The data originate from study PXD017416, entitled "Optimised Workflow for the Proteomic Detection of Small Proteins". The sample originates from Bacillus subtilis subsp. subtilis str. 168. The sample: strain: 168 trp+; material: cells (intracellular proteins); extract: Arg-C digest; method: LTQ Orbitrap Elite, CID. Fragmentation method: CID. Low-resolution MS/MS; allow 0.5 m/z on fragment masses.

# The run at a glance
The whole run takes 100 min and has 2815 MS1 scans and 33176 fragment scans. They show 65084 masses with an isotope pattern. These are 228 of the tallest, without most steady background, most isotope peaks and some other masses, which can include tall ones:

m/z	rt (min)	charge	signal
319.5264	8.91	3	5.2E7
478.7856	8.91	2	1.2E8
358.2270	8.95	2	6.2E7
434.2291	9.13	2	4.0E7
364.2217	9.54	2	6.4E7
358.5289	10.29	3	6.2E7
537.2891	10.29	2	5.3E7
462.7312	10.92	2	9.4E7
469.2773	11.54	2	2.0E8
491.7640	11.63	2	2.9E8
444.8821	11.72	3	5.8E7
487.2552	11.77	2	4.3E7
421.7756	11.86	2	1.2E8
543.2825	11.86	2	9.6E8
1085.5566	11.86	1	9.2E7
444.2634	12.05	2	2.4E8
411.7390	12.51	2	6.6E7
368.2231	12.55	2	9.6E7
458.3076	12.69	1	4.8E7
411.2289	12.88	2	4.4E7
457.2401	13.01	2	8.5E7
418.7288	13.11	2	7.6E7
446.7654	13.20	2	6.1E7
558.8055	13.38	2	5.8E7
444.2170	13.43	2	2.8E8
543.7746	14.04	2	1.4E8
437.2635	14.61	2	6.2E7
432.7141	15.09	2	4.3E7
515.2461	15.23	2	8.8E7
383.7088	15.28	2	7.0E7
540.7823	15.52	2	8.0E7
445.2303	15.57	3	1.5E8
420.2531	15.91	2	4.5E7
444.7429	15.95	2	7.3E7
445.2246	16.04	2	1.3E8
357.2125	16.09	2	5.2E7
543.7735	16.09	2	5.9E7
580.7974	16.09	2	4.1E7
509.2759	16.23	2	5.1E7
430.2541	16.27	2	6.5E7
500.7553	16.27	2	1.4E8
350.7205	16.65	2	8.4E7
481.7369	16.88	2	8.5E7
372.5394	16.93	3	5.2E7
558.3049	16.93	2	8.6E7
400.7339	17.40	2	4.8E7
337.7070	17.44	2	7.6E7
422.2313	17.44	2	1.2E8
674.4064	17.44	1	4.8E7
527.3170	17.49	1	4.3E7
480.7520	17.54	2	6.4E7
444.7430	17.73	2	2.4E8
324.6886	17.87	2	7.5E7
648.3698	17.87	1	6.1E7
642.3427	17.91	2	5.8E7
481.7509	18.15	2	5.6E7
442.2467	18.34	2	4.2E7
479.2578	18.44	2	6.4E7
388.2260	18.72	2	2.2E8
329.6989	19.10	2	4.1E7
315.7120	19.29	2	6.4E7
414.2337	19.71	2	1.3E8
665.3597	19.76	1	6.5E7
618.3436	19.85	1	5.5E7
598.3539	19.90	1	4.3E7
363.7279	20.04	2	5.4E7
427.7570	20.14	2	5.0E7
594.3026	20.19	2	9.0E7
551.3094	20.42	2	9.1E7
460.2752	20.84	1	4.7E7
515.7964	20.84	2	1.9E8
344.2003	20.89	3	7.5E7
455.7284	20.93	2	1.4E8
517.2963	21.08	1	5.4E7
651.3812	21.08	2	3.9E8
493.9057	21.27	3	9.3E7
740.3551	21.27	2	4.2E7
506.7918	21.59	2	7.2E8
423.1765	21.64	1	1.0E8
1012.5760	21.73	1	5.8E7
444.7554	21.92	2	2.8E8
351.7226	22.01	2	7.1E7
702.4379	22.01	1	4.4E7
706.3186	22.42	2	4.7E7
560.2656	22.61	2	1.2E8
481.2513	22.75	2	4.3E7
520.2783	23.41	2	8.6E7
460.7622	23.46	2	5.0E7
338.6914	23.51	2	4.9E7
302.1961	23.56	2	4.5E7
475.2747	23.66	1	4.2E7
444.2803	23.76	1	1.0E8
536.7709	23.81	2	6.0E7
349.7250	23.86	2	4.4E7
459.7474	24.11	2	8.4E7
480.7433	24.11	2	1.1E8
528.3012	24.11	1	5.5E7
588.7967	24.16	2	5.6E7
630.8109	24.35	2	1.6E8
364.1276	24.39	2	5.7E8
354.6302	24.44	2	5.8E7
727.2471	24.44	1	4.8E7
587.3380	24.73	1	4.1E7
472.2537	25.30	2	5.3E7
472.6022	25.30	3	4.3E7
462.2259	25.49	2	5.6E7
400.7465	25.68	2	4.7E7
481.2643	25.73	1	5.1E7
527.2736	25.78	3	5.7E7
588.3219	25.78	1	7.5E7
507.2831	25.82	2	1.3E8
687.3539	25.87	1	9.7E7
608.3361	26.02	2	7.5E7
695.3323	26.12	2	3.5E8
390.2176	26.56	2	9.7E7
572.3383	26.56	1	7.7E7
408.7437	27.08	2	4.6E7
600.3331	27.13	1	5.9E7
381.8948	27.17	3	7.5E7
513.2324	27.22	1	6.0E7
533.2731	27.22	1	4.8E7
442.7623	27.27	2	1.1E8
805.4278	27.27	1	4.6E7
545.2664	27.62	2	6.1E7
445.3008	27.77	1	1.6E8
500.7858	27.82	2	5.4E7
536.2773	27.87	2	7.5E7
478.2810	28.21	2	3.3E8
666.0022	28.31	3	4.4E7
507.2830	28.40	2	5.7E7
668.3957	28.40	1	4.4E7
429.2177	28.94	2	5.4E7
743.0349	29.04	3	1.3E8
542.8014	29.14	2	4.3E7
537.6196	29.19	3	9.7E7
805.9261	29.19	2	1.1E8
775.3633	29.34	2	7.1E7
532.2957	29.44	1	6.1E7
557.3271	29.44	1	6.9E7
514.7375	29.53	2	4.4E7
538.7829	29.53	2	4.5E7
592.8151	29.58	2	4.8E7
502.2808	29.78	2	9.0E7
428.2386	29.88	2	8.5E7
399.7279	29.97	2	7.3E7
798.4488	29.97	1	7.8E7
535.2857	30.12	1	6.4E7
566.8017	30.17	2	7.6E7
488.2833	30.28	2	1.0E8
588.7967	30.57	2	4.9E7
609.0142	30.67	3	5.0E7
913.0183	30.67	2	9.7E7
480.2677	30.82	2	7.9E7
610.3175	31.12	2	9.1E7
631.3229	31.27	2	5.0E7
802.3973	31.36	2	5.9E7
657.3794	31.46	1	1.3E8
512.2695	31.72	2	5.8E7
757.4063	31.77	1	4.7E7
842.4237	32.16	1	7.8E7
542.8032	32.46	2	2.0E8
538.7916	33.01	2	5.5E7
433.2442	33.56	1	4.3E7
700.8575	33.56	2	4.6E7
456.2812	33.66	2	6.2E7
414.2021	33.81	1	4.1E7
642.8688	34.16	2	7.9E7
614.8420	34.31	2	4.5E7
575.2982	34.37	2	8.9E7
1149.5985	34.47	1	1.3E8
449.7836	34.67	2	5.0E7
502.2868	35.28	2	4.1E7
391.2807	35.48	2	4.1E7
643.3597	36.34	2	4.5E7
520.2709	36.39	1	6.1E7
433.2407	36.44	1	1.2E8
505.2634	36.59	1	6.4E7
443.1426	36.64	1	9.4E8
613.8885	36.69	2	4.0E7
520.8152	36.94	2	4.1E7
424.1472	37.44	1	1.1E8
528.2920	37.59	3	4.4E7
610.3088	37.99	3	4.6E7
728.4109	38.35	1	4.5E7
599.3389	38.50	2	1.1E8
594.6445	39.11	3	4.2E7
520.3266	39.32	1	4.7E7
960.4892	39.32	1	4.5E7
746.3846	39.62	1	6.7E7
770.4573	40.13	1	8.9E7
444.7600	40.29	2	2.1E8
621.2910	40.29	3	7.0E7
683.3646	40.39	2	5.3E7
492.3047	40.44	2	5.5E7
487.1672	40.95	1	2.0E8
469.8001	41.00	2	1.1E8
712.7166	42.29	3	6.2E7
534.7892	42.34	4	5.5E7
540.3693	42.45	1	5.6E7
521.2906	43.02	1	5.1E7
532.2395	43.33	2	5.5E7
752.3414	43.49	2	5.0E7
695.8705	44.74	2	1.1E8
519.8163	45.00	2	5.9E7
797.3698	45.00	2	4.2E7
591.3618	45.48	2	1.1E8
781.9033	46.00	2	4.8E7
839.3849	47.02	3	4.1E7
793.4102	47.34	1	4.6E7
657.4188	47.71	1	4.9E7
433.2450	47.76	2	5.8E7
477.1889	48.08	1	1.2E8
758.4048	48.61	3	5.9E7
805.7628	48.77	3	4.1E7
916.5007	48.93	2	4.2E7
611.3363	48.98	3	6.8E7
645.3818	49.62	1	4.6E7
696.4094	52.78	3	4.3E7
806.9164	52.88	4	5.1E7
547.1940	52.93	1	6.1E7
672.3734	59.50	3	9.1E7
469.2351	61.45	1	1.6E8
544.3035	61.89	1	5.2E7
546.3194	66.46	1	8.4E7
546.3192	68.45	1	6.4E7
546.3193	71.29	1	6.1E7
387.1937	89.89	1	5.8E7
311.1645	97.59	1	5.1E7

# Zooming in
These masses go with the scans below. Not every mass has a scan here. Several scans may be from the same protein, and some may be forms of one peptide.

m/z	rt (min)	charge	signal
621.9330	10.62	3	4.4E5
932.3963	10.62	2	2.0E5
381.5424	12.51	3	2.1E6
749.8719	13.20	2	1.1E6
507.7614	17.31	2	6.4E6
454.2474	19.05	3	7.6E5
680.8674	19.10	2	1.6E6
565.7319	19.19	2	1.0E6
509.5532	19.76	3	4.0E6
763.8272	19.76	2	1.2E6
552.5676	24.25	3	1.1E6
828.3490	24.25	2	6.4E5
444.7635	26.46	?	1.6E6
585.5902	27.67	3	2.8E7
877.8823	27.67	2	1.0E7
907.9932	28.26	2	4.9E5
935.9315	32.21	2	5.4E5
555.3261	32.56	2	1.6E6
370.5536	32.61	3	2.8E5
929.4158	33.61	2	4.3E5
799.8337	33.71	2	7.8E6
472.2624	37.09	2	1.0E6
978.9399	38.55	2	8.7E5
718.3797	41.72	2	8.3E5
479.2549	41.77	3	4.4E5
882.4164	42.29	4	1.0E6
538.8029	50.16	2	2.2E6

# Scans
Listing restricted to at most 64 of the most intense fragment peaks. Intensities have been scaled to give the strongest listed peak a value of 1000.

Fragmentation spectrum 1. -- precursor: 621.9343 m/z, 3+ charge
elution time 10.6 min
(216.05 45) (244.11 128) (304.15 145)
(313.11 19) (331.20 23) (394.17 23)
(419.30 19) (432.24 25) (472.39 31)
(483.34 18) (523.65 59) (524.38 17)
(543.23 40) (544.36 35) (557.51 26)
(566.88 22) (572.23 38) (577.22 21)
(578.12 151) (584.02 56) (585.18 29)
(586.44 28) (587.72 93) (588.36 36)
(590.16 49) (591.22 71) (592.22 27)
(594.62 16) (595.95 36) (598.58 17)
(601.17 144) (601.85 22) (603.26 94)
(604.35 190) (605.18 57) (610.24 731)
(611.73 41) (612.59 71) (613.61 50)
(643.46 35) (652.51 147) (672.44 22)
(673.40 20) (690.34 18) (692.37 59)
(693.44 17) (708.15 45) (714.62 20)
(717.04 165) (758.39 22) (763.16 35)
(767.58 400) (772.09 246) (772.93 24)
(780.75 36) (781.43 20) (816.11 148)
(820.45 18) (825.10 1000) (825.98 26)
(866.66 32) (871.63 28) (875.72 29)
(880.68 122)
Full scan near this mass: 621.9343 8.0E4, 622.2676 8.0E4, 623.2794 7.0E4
Best hit: NTDTEEKPEQTGDDER
Reliability: very strong, 99%
Protein: Phage-like element PBSX protein XkdF (xkdF, P54326)
Ion assignments: 304.15 = y2+ | 591.22 = y5+ | 692.37 = y6+ | 587.72 = y10++ | 652.51 = y11++ | 717.04 = y12++ | 767.58 = y13++ | 825.10 = y14++ | 216.05 = b2+ | 331.20 = b3+ | 432.24 = b4+ | 816.11 = y14-H2O++ | 543.23 = b5-H2O+ | 772.09 = b14-H2O++ | 592.22 = y5+ iso1 | 693.44 = y6+ iso1

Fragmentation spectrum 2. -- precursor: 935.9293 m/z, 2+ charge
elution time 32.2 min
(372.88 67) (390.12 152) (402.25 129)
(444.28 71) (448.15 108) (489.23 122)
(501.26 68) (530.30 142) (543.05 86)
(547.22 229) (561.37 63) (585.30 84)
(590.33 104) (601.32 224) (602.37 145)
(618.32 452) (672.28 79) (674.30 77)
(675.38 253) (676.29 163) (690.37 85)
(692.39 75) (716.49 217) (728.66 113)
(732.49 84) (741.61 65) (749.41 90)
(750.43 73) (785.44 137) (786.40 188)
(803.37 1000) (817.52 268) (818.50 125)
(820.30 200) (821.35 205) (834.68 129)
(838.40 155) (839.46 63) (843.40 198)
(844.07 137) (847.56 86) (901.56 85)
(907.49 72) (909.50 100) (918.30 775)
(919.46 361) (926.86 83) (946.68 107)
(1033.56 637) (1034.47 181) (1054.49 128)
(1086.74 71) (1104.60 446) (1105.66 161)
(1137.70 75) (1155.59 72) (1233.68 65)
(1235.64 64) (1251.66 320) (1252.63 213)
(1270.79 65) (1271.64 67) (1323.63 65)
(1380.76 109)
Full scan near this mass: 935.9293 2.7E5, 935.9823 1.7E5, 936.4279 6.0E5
Best hit: GQFGTEFASETDAQQVR
Reliability: very strong, 99%
Protein: Small, acid-soluble spore protein gamma-type (sspE, P07784) (or a close relative)
Ion assignments: 402.25 = y3+ | 530.30 = y4+ | 601.32 = y5+ | 716.49 = y6+ | 817.52 = y7+ | 1033.56 = y9+ | 1104.60 = y10+ | 1251.66 = y11+ | 1380.76 = y12+ | 741.61 = y13++ | 843.40 = y15++ | 390.12 = b4+ | 838.40 = b8+ | 1054.49 = b10+ | 1155.59 = b11+ | 1233.68 = y11-H2O+ | 749.41 = b7-H2O+ | 821.35 = b8-NH3+ | 1323.63 = b13-H2O+ | 926.86 = precursor-H2O++ | 818.50 = y7+ iso1 | 839.46 = b8+ iso1 | 1034.47 = y9+ iso1 | 1105.66 = y10+ iso1 | 1252.63 = y11+ iso1

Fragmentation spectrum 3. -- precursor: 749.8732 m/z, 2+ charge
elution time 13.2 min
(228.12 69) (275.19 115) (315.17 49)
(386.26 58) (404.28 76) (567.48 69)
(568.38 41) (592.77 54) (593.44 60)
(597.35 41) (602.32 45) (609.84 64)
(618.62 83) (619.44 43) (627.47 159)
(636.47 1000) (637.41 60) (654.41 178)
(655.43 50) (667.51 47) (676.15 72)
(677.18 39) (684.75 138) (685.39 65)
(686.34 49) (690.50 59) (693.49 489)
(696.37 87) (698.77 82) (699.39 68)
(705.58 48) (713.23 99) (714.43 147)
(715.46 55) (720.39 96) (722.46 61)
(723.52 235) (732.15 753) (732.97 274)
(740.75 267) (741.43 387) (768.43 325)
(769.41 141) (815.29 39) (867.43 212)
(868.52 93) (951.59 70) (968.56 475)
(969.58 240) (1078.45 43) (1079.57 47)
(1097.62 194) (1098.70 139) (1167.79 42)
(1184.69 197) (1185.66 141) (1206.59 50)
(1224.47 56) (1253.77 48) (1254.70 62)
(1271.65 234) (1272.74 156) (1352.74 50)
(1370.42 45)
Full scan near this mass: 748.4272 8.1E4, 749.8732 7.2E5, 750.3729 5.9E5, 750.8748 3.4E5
Best hit: LNSSETVNSYEKK
Reliability: very strong, 99%
Protein: DNA-entry nuclease inhibitor (nin, P12669)
Ion assignments: 275.19 = y2+ | 404.28 = y3+ | 567.48 = y4+ | 654.41 = y5+ | 768.43 = y6+ | 867.43 = y7+ | 968.56 = y8+ | 1097.62 = y9+ | 1184.69 = y10+ | 592.77 = y10++ | 1271.65 = y11+ | 636.47 = y11++ | 693.49 = y12++ | 228.12 = b2+ | 315.17 = b3+ | 1224.47 = b11+ | 1352.74 = b12+ | 386.26 = y3-H2O+ | 951.59 = y8-NH3+ | 1079.57 = y9-H2O+ | 1253.77 = y11-H2O+ | 1254.70 = y11-NH3+ | 627.47 = y11-H2O++ | 714.43 = b7-NH3+ | 1078.45 = b10-NH3+ | 1206.59 = b11-H2O+ | 740.75 = precursor-H2O++ | 655.43 = y5+ iso1 | 715.46 = b7-NH3+ iso1 | 769.41 = y6+ iso1 | 868.52 = y7+ iso1 | 969.58 = y8+ iso1 | 1098.70 = y9+ iso1 | 1185.66 = y10+ iso1 | 1272.74 = y11+ iso1

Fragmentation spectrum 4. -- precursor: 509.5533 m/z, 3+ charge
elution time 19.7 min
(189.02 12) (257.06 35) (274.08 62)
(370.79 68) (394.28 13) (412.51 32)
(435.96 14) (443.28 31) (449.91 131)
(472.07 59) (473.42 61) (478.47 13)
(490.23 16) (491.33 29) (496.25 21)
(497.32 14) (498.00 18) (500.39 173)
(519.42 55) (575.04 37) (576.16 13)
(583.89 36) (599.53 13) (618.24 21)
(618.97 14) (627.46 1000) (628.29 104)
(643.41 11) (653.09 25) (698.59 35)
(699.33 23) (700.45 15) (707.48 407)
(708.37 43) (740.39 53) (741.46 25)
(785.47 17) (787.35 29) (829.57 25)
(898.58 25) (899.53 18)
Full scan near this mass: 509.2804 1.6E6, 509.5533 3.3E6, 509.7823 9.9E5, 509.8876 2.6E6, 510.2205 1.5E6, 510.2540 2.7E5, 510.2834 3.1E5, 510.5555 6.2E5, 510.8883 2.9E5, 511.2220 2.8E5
Best hit: IC[+57.0215]SEC[+57.0215]HPFYTGR
Reliability: very strong, 99%
Protein: Large ribosomal subunit protein bL31 (rpmE, Q03223)
Ion assignments: 496.25 = y4+ | 740.39 = y6+ | 370.79 = y6++ | 519.42 = y8++ | 583.89 = y9++ | 627.46 = y10++ | 707.48 = y11++ | 274.08 = b2+ | 787.35 = b6+ | 741.46 = y6+ iso1

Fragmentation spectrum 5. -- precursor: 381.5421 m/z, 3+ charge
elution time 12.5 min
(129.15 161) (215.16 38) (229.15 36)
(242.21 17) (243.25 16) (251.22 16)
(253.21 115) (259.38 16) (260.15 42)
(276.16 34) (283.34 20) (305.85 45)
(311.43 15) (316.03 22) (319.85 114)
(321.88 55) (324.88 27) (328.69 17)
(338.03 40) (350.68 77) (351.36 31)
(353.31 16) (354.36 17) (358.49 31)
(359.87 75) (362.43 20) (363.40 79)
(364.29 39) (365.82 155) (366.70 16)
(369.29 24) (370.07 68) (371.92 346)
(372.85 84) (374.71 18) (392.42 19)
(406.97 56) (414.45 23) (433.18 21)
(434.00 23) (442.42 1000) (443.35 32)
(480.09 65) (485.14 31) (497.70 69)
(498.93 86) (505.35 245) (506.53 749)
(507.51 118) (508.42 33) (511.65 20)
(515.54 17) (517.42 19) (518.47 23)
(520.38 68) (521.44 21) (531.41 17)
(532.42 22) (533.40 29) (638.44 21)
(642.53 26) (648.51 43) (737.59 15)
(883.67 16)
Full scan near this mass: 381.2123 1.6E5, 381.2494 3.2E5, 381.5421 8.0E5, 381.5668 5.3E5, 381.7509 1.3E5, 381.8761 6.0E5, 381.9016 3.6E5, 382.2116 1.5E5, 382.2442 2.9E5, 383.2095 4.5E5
Best hit: MKAGIHPNFK
Reliability: very strong, 99%
Protein: Large ribosomal subunit protein bL31 (rpmE, Q03223)
Ion assignments: 505.35 = y4+ | 253.21 = y4++ | 642.53 = y5+ | 321.88 = y5++ | 406.97 = y7++ | 442.42 = y8++ | 506.53 = y9++ | 260.15 = b2+ | 638.44 = b6+ | 319.85 = b6++ | 498.93 = b9++ | 129.15 = y1-H2O+ | 276.16 = y2-H2O+

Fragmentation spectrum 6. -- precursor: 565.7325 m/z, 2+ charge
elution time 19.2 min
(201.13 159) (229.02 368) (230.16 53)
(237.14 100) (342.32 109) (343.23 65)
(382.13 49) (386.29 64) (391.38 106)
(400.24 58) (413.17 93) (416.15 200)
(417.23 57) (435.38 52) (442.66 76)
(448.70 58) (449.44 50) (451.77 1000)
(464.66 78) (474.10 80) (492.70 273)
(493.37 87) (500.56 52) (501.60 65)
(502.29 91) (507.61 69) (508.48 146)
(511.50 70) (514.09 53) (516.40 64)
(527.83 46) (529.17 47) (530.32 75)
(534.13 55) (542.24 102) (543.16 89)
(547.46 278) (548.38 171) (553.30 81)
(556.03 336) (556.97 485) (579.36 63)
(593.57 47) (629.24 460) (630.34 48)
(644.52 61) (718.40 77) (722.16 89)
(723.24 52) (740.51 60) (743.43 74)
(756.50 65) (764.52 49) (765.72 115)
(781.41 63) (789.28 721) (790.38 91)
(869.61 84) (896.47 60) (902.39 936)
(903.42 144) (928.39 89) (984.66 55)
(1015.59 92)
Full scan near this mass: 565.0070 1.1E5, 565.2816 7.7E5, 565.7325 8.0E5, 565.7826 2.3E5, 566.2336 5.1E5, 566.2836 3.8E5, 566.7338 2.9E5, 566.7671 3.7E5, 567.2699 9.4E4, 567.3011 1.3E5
Best hit: VEIC[+57.0215]SEC[+57.0215]HP
Reliability: very strong, 99%
Protein: Large ribosomal subunit protein bL31 (rpmE, Q03223)
Ion assignments: 413.17 = y3+ | 542.24 = y4+ | 629.24 = y5+ | 789.28 = y6+ | 902.39 = y7+ | 451.77 = y7++ | 516.40 = y8++ | 229.02 = b2+ | 342.32 = b3+ | 502.29 = b4+ | 718.40 = b6+ | 508.48 = b8++ | 201.13 = a2+ | 556.97 = precursor-H2O++ | 630.34 = y5+ iso1 | 790.38 = y6+ iso1 | 903.42 = y7+ iso1

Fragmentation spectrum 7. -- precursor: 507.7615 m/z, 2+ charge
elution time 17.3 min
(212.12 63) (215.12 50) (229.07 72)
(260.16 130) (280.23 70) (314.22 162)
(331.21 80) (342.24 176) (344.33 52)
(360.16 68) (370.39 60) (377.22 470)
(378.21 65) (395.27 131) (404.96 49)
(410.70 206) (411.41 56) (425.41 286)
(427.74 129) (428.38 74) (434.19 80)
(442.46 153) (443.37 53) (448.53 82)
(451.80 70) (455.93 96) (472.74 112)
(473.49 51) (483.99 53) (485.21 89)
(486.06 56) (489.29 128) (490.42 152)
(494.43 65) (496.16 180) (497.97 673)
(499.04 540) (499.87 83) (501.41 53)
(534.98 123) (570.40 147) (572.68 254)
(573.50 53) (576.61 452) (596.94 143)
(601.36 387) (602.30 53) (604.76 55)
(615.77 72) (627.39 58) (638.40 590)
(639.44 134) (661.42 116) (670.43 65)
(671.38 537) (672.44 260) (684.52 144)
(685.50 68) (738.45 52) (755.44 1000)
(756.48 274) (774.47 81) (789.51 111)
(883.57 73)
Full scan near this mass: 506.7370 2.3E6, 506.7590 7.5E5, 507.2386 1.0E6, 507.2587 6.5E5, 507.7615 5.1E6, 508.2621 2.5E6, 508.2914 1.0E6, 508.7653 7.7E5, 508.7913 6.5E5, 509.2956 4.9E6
Against scan 5, this peptide measures about 128.10 Da lighter. Recurring here: that scan's b2+ and b6+. Moved by the same mass, divided by the ion's charge: scan 5's y4+ to 377.22 (y3+ here), y9++ to 442.46 (y8++ here).
Best hit: MKAGIHPNF
Reliability: very strong, 99%
Protein: Large ribosomal subunit protein bL31 (rpmE, Q03223)
Ion assignments: 280.23 = y2+ | 377.22 = y3+ | 627.39 = y5+ | 684.52 = y6+ | 755.44 = y7+ | 883.57 = y8+ | 442.46 = y8++ | 260.16 = b2+ | 331.21 = b3+ | 501.41 = b5+ | 638.40 = b6+ | 425.41 = b8++ | 738.45 = y7-NH3+ | 314.22 = b3-NH3+ | 639.44 = b6+ iso1 | 685.50 = y6+ iso1 | 756.48 = y7+ iso1

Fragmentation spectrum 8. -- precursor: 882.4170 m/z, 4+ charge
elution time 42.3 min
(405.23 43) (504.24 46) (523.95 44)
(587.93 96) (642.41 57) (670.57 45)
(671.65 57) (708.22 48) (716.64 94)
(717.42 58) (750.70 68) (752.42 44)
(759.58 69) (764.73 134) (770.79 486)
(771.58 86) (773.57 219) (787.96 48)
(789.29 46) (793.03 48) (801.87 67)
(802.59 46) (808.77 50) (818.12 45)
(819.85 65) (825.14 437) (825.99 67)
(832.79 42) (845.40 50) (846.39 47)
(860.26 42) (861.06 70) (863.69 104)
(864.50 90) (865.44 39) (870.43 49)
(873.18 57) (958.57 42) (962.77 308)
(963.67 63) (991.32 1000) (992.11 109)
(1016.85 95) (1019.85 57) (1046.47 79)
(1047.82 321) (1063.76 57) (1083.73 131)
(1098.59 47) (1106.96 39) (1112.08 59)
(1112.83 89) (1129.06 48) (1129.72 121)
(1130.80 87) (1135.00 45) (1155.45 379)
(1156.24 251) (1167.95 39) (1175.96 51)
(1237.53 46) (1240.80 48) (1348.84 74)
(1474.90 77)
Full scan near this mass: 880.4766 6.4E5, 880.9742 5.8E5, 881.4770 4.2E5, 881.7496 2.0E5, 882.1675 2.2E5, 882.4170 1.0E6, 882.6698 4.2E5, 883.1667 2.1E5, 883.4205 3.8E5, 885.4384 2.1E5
Best hit: SPKESC[+57.0215]EQ[+0.9840]VEQELGYPC[+57.0215]FVKPANLGSSVGISK as its M+1 isotope
Reliability: moderate, 70%
Next best: SPKESC[+57.0215]EQ[+0.9840]VEQ[+0.9840]ELGYPC[+57.0215]FVKPANLGSSVGISK [very weak, 10%]; SPKESC[+57.0215]EQ[+0.9840]VEQELGYPC[+57.0215]FVKPAN[+0.9840]LGSSVGISK [very weak, 5%]
Protein: D-alanine--D-alanine ligase (ddl, A0A165AYU0)
Ion assignments under the best match: 1129.72 = y12+ | 587.93 = y17+++ | 962.77 = y18++ | 991.32 = y19++ | 1047.82 = y20++ | 1112.08 = y21++ | 1046.47 = b9+ | 773.57 = b13++ | 801.87 = b14++ | 1135.00 = b19++ | 716.64 = b12++ or y8-H2O+ | 1130.80 = y12+ iso1

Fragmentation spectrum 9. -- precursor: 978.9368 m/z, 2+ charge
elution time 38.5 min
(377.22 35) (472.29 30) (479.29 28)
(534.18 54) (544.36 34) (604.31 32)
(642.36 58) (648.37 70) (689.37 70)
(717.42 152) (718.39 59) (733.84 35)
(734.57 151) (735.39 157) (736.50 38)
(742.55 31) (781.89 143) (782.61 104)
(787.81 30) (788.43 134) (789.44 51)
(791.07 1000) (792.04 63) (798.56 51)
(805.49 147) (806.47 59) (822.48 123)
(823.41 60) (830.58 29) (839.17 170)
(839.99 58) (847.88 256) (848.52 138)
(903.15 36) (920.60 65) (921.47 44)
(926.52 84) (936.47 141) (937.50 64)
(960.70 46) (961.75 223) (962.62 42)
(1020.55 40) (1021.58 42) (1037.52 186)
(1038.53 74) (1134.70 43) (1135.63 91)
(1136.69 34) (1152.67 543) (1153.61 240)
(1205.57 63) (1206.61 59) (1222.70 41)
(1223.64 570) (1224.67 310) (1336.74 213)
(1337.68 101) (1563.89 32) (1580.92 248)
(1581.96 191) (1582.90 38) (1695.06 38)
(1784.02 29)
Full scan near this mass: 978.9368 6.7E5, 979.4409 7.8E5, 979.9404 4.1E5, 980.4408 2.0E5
Best hit: VYNPFLADTNSSNTEER
Reliability: strong, 90%
Protein: Uncharacterized lipoprotein YjhA (yjhA, O34725)
Ion assignments: 648.37 = y5+ | 735.39 = y6+ | 822.48 = y7+ | 936.47 = y8+ | 1037.52 = y9+ | 1152.67 = y10+ | 1223.64 = y11+ | 1336.74 = y12+ | 742.55 = y13++ | 1580.92 = y14+ | 791.07 = y14++ | 847.88 = y15++ | 377.22 = b3+ | 734.57 = b6+ | 805.49 = b7+ | 920.60 = b8+ | 1021.58 = b9+ | 1135.63 = b10+ | 1222.70 = b11+ | 1020.55 = y9-NH3+ | 1134.70 = y10-H2O+ | 1563.89 = y14-NH3+ | 781.89 = y14-H2O++ | 839.17 = y15-H2O++ | 604.31 = b5-NH3+ | 788.43 = b7-NH3+ | 717.42 = y6-H2O+ or b6-NH3+ | 736.50 = y6+ iso1 | 789.44 = b7-NH3+ iso1 | 806.47 = b7+ iso1 | 823.41 = y7+ iso1 | 921.47 = b8+ iso1 | 937.50 = y8+ iso1 | 1038.53 = y9+ iso1 | 1136.69 = b10+ iso1 | 1153.61 = y10+ iso1 | 1224.67 = y11+ iso1 | 1337.68 = y12+ iso1 | 1581.96 = y14+ iso1

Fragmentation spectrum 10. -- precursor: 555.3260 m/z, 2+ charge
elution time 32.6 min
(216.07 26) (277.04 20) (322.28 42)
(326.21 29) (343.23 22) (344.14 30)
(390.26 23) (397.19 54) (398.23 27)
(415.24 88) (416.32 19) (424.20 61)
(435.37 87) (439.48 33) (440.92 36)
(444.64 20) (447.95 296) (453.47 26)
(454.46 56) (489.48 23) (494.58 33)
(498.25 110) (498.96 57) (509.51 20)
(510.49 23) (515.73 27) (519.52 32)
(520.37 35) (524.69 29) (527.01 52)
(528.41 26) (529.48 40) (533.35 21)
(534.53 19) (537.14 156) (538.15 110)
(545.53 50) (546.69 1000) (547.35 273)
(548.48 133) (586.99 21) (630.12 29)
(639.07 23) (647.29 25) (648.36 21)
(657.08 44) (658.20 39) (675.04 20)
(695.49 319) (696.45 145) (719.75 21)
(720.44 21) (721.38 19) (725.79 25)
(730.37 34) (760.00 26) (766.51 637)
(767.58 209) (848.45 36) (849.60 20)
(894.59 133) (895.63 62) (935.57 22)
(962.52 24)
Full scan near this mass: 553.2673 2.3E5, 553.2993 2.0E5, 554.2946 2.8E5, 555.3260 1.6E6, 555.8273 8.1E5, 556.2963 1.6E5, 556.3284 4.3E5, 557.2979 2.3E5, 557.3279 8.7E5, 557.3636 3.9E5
Best hit: NTKAFILFR
Reliability: very strong, 99%
Protein: DNA-entry nuclease inhibitor (nin, P12669)
Ion assignments: 322.28 = y2+ | 435.37 = y3+ | 695.49 = y5+ | 766.51 = y6+ | 894.59 = y7+ | 447.95 = y7++ | 498.25 = y8++ | 216.07 = b2+ | 415.24 = b4+ | 935.57 = b8+ | 326.21 = b3-H2O+ | 397.19 = b4-H2O+ | 546.69 = precursor-H2O++ | 416.32 = b4+ iso1 | 696.45 = y5+ iso1 | 767.58 = y6+ iso1 | 895.63 = y7+ iso1

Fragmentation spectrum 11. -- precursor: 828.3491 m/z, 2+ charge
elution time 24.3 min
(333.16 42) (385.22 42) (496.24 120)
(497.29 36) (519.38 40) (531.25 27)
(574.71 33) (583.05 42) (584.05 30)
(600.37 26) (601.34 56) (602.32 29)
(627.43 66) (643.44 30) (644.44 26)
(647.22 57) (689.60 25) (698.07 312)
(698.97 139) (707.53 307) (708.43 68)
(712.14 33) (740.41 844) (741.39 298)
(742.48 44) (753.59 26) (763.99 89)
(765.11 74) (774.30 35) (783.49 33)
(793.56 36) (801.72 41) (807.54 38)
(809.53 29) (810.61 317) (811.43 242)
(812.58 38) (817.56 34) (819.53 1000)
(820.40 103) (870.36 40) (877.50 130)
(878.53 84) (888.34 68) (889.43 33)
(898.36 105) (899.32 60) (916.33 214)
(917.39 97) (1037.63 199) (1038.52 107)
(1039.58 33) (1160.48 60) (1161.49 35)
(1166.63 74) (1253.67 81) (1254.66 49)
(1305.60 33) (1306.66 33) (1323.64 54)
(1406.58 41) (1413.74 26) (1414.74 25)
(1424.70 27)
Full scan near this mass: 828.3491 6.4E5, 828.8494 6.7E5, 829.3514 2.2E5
Relative to scan 4, the neutral mass is about 129.05 Da heavier. Recurring here: scan 4's y4+, y6+, y8++, y10++ and y11++. Moved by the same mass: that scan's b6+ to 916.33 (b7+ here).
Best hit: EIC[+57.0215]SEC[+57.0215]HPFYTGR
Reliability: very strong, 99%
Protein: Large ribosomal subunit protein bL31 (rpmE, Q03223)
Ion assignments: 333.16 = y3+ | 496.24 = y4+ | 643.44 = y5+ | 740.41 = y6+ | 877.50 = y7+ | 1037.63 = y8+ | 519.38 = y8++ | 1166.63 = y9+ | 1253.67 = y10+ | 627.43 = y10++ | 1413.74 = y11+ | 707.53 = y11++ | 763.99 = y12++ | 916.33 = b7+ | 1160.48 = b9+ | 1323.64 = b10+ | 1424.70 = b11+ | 385.22 = b3-H2O+ | 601.34 = b5-H2O+ | 898.36 = b7-H2O+ | 1305.60 = b10-H2O+ | 1406.58 = b11-H2O+ | 819.53 = precursor-H2O++ | 497.29 = y4+ iso1 | 602.32 = b5-H2O+ iso1 | 741.39 = y6+ iso1 | 878.53 = y7+ iso1 | 899.32 = b7-H2O+ iso1 | 917.39 = b7+ iso1 | 1038.52 = y8+ iso1 | 1161.49 = b9+ iso1 | 1254.66 = y10+ iso1 | 1414.74 = y11+ iso1

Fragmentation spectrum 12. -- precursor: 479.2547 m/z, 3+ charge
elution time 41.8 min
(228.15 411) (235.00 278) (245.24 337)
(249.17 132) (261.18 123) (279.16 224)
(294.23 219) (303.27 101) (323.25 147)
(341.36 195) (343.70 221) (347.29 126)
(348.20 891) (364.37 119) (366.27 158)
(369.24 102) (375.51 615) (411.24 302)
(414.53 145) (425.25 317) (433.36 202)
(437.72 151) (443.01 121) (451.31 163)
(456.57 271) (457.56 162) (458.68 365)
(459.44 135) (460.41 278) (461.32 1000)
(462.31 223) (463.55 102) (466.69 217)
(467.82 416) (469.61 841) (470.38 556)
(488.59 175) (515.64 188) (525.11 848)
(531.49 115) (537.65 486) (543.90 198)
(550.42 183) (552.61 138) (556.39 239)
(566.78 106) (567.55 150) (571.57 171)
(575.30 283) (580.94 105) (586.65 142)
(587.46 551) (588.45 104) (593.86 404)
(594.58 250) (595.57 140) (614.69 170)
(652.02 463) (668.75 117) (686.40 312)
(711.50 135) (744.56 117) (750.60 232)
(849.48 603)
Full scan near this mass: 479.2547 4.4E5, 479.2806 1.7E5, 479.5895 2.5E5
Best hit: VKDDIDYLVKLD
Reliability: strong, 90%
Protein: Uncharacterized lipoprotein YjhA (yjhA, O34725)
Ion assignments: 587.46 = y5+ | 750.60 = y6+ | 433.36 = y7++ | 228.15 = b2+ | 686.40 = b6+ | 343.70 = b6++ | 849.48 = b7+ | 425.25 = b7++ | 531.49 = b9++ | 652.02 = b11++ | 375.51 = y3+ or y6++ | 588.45 = y5+ iso1

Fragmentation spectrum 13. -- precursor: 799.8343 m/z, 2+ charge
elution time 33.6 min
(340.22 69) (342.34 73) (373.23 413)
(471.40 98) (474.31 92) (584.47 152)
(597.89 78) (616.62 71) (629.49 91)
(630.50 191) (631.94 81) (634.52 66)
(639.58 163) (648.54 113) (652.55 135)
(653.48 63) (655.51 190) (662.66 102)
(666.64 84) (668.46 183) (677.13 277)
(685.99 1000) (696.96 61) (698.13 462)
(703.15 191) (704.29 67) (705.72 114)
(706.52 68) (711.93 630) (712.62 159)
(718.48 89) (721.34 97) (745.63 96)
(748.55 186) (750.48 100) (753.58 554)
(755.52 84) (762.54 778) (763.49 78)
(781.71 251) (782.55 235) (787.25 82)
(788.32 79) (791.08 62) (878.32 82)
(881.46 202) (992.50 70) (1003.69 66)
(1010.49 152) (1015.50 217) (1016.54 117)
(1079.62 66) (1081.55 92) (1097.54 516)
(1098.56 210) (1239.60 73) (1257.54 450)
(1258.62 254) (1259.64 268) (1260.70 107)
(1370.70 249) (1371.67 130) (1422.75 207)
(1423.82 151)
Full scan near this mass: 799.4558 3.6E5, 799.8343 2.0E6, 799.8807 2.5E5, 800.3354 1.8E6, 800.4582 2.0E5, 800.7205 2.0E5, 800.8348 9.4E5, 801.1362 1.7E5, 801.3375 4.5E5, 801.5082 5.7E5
Relative to scan 6, the neutral mass is about 468.20 Da heavier. Shared peaks include that scan's b3+ and b6+. Moved by the same mass: scan 6's y3+ to 881.46 (y7+ here), y4+ to 1010.49 (y8+ here), y5+ to 1097.54 (y9+ here), y6+ to 1257.54 (y10+ here), y7+ to 1370.70 (y11+ here).
Best hit: VEIC[+57.0215]SEC[+57.0215]HPFYTG
Reliability: very strong, 99%
Protein: Large ribosomal subunit protein bL31 (rpmE, Q03223)
Ion assignments: 340.22 = y3+ | 584.47 = y5+ | 721.34 = y6+ | 881.46 = y7+ | 1010.49 = y8+ | 1097.54 = y9+ | 1257.54 = y10+ | 629.49 = y10++ | 1370.70 = y11+ | 685.99 = y11++ | 750.48 = y12++ | 342.34 = b3+ | 718.48 = b6+ | 878.32 = b7+ | 1015.50 = b8+ | 1259.64 = b10+ | 630.50 = b10++ | 1422.75 = b11+ | 711.93 = b11++ | 762.54 = b12++ | 992.50 = y8-H2O+ | 1079.62 = y9-H2O+ | 1239.60 = y10-H2O+ | 753.58 = b12-H2O++ | 474.31 = a4+ | 791.08 = precursor-H2O++ | 1016.54 = b8+ iso1 | 1098.56 = y9+ iso1 | 1258.62 = y10+ iso1 | 1260.70 = b10+ iso1 | 1371.67 = y11+ iso1 | 1423.82 = b11+ iso1

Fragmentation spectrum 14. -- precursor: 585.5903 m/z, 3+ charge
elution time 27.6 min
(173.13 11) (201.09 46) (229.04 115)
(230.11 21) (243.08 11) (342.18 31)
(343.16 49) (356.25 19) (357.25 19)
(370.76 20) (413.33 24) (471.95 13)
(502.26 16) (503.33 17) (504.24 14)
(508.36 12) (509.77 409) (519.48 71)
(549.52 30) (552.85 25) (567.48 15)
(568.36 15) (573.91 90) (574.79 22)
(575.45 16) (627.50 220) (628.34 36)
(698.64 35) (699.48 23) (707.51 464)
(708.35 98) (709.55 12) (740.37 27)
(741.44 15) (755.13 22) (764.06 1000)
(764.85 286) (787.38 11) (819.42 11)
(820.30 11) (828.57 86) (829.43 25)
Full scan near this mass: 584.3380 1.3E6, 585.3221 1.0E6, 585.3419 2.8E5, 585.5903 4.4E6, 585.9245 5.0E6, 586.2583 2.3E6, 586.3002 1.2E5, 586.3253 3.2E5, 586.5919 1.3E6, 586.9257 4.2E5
Compared with scan 11, this peptide measures about 99.07 Da heavier. Shared peaks include that scan's y6+, y8++, y10++, y11++ and y12++.
Best hit: VEIC[+57.0215]SEC[+57.0215]HPFYTGR
Reliability: strong, 90%
Protein: Large ribosomal subunit protein bL31 (rpmE, Q03223)
Ion assignments: 740.37 = y6+ | 519.48 = y8++ | 627.50 = y10++ | 707.51 = y11++ | 764.06 = y12++ | 509.77 = y12+++ | 828.57 = y13++ | 552.85 = y13+++ | 229.04 = b2+ | 342.18 = b3+ | 201.09 = a2+ | 741.44 = y6+ iso1

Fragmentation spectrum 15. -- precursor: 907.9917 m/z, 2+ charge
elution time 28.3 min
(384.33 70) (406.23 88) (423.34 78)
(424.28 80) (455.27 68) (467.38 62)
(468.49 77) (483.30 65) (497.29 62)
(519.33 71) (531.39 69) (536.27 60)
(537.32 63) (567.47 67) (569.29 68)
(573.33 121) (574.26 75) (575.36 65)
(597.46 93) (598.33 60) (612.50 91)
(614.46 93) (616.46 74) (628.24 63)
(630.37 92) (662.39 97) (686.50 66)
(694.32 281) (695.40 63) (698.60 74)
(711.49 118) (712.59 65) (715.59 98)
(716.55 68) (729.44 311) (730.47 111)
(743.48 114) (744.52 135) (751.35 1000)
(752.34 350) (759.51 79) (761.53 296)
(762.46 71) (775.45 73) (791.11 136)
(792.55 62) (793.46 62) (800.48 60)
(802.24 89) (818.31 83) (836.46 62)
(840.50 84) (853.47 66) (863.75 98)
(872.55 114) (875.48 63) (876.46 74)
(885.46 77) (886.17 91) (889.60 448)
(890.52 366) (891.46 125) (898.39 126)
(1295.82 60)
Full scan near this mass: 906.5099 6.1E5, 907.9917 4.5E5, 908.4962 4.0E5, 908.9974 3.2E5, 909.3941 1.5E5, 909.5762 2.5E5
Best hit: no reliable match

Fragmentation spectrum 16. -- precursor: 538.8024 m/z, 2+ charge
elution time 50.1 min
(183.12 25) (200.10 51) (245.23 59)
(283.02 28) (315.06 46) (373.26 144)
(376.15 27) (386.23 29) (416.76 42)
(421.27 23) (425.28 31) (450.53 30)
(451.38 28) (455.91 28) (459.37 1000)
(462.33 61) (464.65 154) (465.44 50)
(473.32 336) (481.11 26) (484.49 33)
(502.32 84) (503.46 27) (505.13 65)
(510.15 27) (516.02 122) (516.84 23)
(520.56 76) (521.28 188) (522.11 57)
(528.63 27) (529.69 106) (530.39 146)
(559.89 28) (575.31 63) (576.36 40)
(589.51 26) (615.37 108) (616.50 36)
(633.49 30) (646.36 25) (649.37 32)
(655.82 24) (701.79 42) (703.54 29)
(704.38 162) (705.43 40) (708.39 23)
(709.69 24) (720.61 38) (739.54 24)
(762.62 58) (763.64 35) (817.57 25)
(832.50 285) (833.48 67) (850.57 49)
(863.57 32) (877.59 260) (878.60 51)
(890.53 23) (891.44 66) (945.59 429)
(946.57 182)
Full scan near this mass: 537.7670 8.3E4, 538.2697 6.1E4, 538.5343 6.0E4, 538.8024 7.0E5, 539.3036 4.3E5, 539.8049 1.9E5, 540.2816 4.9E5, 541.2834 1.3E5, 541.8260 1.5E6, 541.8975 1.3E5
Best hit: AQDFLEKIL
Reliability: very strong, 99%
Protein: Arginine transport ATP-binding protein ArtM (artM, P54537)
Ion assignments: 245.23 = y2+ | 373.26 = y3+ | 502.32 = y4+ | 615.37 = y5+ | 877.59 = y7+ | 200.10 = b2+ | 462.33 = b4+ | 575.31 = b5+ | 704.38 = b6+ | 832.50 = b7+ | 945.59 = b8+ | 473.32 = b8++ | 183.12 = b2-NH3+ | 529.69 = precursor-H2O++ | 616.50 = y5+ iso1 | 705.43 = b6+ iso1 | 833.48 = b7+ iso1 | 878.60 = y7+ iso1 | 946.57 = b8+ iso1

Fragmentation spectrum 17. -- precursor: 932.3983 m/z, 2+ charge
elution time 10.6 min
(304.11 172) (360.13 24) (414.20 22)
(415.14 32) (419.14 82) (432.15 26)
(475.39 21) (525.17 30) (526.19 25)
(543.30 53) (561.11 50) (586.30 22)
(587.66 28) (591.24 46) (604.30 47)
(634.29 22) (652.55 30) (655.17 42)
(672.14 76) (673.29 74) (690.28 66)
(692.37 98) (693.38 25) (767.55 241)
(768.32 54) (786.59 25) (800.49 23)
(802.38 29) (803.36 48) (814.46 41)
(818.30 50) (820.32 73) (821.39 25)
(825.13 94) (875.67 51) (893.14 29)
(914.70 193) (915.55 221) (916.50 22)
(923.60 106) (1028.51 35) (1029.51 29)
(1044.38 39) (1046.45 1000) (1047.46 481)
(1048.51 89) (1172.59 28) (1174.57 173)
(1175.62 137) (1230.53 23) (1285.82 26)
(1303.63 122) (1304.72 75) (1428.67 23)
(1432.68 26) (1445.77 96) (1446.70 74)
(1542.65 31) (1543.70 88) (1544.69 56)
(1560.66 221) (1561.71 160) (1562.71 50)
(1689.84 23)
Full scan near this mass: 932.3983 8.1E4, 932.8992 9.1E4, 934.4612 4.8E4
The same neutral mass as scan 1, at another charge and at about the same time. Shared peaks include that scan's b4+, y2+, y5+, y6+, y11++, y13++ and y14++.
Best hit: NTDTEEKPEQTGDDER
Reliability: very strong, 99%
Protein: Phage-like element PBSX protein XkdF (xkdF, P54326)
Ion assignments: 304.11 = y2+ | 419.14 = y3+ | 591.24 = y5+ | 692.37 = y6+ | 820.32 = y7+ | 475.39 = y8++ | 1046.45 = y9+ | 1174.57 = y10+ | 1303.63 = y11+ | 652.55 = y11++ | 1432.68 = y12+ | 767.55 = y13++ | 825.13 = y14++ | 432.15 = b4+ | 561.11 = b5+ | 690.28 = b6+ | 818.30 = b7+ | 915.55 = b8+ | 1044.38 = b9+ | 1172.59 = b10+ | 1445.77 = b13+ | 1560.66 = b14+ | 1689.84 = b15+ | 802.38 = y7-H2O+ | 803.36 = y7-NH3+ | 1028.51 = y9-H2O+ | 414.20 = b4-H2O+ | 415.14 = b4-NH3+ | 543.30 = b5-H2O+ | 672.14 = b6-H2O+ | 800.49 = b7-H2O+ | 1428.67 = b13-NH3+ | 1542.65 = b14-H2O+ | 1543.70 = b14-NH3+ | 923.60 = precursor-H2O++ | 693.38 = y6+ iso1 | 821.39 = y7+ iso1 | 916.50 = b8+ iso1 | 1047.46 = y9+ iso1 | 1175.62 = y10+ iso1 | 1304.72 = y11+ iso1 | 1446.70 = b13+ iso1 | 1544.69 = b14-NH3+ iso1 | 1561.71 = b14+ iso1

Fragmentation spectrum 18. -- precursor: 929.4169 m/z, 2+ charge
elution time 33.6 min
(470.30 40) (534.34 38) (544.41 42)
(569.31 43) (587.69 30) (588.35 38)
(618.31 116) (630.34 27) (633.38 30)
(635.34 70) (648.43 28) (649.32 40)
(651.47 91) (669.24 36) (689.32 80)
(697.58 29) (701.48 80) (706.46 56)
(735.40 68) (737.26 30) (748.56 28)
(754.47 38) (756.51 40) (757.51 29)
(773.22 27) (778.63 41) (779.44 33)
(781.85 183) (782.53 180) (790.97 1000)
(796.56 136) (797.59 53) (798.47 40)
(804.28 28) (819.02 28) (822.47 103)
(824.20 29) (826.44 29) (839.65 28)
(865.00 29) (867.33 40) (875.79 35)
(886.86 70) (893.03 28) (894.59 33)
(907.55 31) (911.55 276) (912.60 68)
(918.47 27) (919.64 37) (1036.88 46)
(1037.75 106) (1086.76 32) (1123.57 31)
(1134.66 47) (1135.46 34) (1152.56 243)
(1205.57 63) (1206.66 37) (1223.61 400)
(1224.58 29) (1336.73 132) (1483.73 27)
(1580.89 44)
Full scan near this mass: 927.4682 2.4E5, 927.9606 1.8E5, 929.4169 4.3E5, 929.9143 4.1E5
Relative to scan 9, the neutral mass is about 99.04 Da lighter. The peaks in common include scan 9's y6+, y7+, y9+, y10+, y11+, y12+, y14+ and y14++. Moved by the same mass: scan 9's b6+ to 635.34 (b5+ here), b7+ to 706.46 (b6+ here), b11+ to 1123.57 (b10+ here).
Best hit: YNPFLADTNSSNTEER
Reliability: very strong, 99%
Protein: Uncharacterized lipoprotein YjhA (yjhA, O34725)
Ion assignments: 534.34 = y4+ | 648.43 = y5+ | 735.40 = y6+ | 822.47 = y7+ | 1037.75 = y9+ | 1152.56 = y10+ | 1223.61 = y11+ | 1336.73 = y12+ | 1483.73 = y13+ | 1580.89 = y14+ | 790.97 = y14++ | 635.34 = b5+ | 706.46 = b6+ | 1123.57 = b10+ | 630.34 = y5-H2O+ | 918.47 = y8-H2O+ | 1134.66 = y10-H2O+ | 1205.57 = y11-H2O+ | 618.31 = b5-NH3+ | 689.32 = b6-NH3+ | 1224.58 = y11+ iso1

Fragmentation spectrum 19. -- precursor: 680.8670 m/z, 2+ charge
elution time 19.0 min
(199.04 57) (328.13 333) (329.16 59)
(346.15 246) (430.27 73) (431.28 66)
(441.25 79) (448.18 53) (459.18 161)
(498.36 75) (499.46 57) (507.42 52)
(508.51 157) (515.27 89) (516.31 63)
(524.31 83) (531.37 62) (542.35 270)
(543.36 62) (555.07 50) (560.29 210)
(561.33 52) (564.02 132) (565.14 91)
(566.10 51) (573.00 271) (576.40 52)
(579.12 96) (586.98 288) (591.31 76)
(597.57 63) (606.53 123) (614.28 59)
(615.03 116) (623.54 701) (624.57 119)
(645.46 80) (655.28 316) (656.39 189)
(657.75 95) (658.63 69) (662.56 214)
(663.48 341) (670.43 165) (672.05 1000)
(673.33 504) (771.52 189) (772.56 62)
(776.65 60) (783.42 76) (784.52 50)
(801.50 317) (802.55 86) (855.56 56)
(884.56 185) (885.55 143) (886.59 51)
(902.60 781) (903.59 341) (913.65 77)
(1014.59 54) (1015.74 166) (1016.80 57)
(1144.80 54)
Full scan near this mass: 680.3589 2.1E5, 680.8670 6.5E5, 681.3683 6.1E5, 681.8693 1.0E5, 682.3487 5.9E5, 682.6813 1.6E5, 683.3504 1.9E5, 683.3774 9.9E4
Best hit: DTEITKPKTNTL
Reliability: very strong, 99%
Protein: Arginine transport ATP-binding protein ArtM (artM, P54537)
Ion assignments: 448.18 = y4+ | 576.40 = y5+ | 673.33 = y6+ | 801.50 = y7+ | 902.60 = y8+ | 1015.74 = y9+ | 508.51 = y9++ | 1144.80 = y10+ | 573.00 = y10++ | 623.54 = y11++ | 346.15 = b3+ | 459.18 = b4+ | 560.29 = b5+ | 913.65 = b8+ | 1014.59 = b9+ | 430.27 = y4-H2O+ | 783.42 = y7-H2O+ | 884.56 = y8-H2O+ | 564.02 = y10-H2O++ | 199.04 = b2-H2O+ | 328.13 = b3-H2O+ | 441.25 = b4-H2O+ | 542.35 = b5-H2O+ | 670.43 = b6-H2O+ | 672.05 = precursor-H2O++ | 543.36 = b5-H2O+ iso1 | 561.33 = b5+ iso1 | 802.55 = y7+ iso1 | 903.59 = y8+ iso1 | 1016.80 = y9+ iso1

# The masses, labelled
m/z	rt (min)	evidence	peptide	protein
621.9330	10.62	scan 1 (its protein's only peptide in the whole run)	NTDTEEKPEQTGDDER	xkdF (rests on one peptide)
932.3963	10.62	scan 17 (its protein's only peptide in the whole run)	NTDTEEKPEQTGDDER	xkdF (rests on one peptide)
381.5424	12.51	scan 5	MKAGIHPNFK	rpmE
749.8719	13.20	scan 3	LNSSETVNSYEKK	nin
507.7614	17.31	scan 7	MKAGIHPNF	rpmE
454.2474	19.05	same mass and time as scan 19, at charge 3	DTEITKPKTNTL	artM
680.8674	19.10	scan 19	DTEITKPKTNTL	artM
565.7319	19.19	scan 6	VEIC[+57.0215]SEC[+57.0215]HP	rpmE
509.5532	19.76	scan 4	IC[+57.0215]SEC[+57.0215]HPFYTGR	rpmE
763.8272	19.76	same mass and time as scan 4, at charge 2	IC[+57.0215]SEC[+57.0215]HPFYTGR	rpmE
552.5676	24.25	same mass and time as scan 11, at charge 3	EIC[+57.0215]SEC[+57.0215]HPFYTGR	rpmE
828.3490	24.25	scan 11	EIC[+57.0215]SEC[+57.0215]HPFYTGR	rpmE
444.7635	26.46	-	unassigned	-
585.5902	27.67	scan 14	VEIC[+57.0215]SEC[+57.0215]HPFYTGR	rpmE
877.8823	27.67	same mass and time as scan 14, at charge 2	VEIC[+57.0215]SEC[+57.0215]HPFYTGR	rpmE
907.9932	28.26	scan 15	unassigned	-
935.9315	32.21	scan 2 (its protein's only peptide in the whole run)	GQFGTEFASETDAQQVR	sspE (or a close relative) (rests on one peptide)
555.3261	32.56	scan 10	NTKAFILFR	nin
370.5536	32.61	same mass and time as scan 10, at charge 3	NTKAFILFR	nin
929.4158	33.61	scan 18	YNPFLADTNSSNTEER	yjhA
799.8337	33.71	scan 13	VEIC[+57.0215]SEC[+57.0215]HPFYTG	rpmE
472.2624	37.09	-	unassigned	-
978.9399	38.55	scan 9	VYNPFLADTNSSNTEER	yjhA
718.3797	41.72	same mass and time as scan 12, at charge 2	VKDDIDYLVKLD	yjhA
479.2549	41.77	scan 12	VKDDIDYLVKLD	yjhA
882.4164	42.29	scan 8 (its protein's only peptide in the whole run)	SPKESC[+57.0215]EQ[+0.9840]VEQELGYPC[+57.0215]FVKPANLGSSVGISK as its M+1 isotope (modification uncertain)	ddl (rests on one peptide)
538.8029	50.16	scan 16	AQDFLEKIL	artM

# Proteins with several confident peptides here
- Scans 3 and 10: 2 peptides of DNA-entry nuclease inhibitor (nin, P12669). These scans cover residues 54-75 of its 132 residues.
- Scans 4, 5, 6, 7, 11, 13 and 14: 7 peptides of Large ribosomal subunit protein bL31 (rpmE, Q03223). These scans cover residues 1-10 and 33-46 of its 66 residues.
- Scans 9, 12 and 18: 3 peptides of Uncharacterized lipoprotein YjhA (yjhA, O34725). These scans cover residues 185-213 of its 213 residues.
- Scans 16 and 19: 2 peptides of Arginine transport ATP-binding protein ArtM (artM, P54537). These scans cover residues 62-73 and 232-240 of its 240 residues.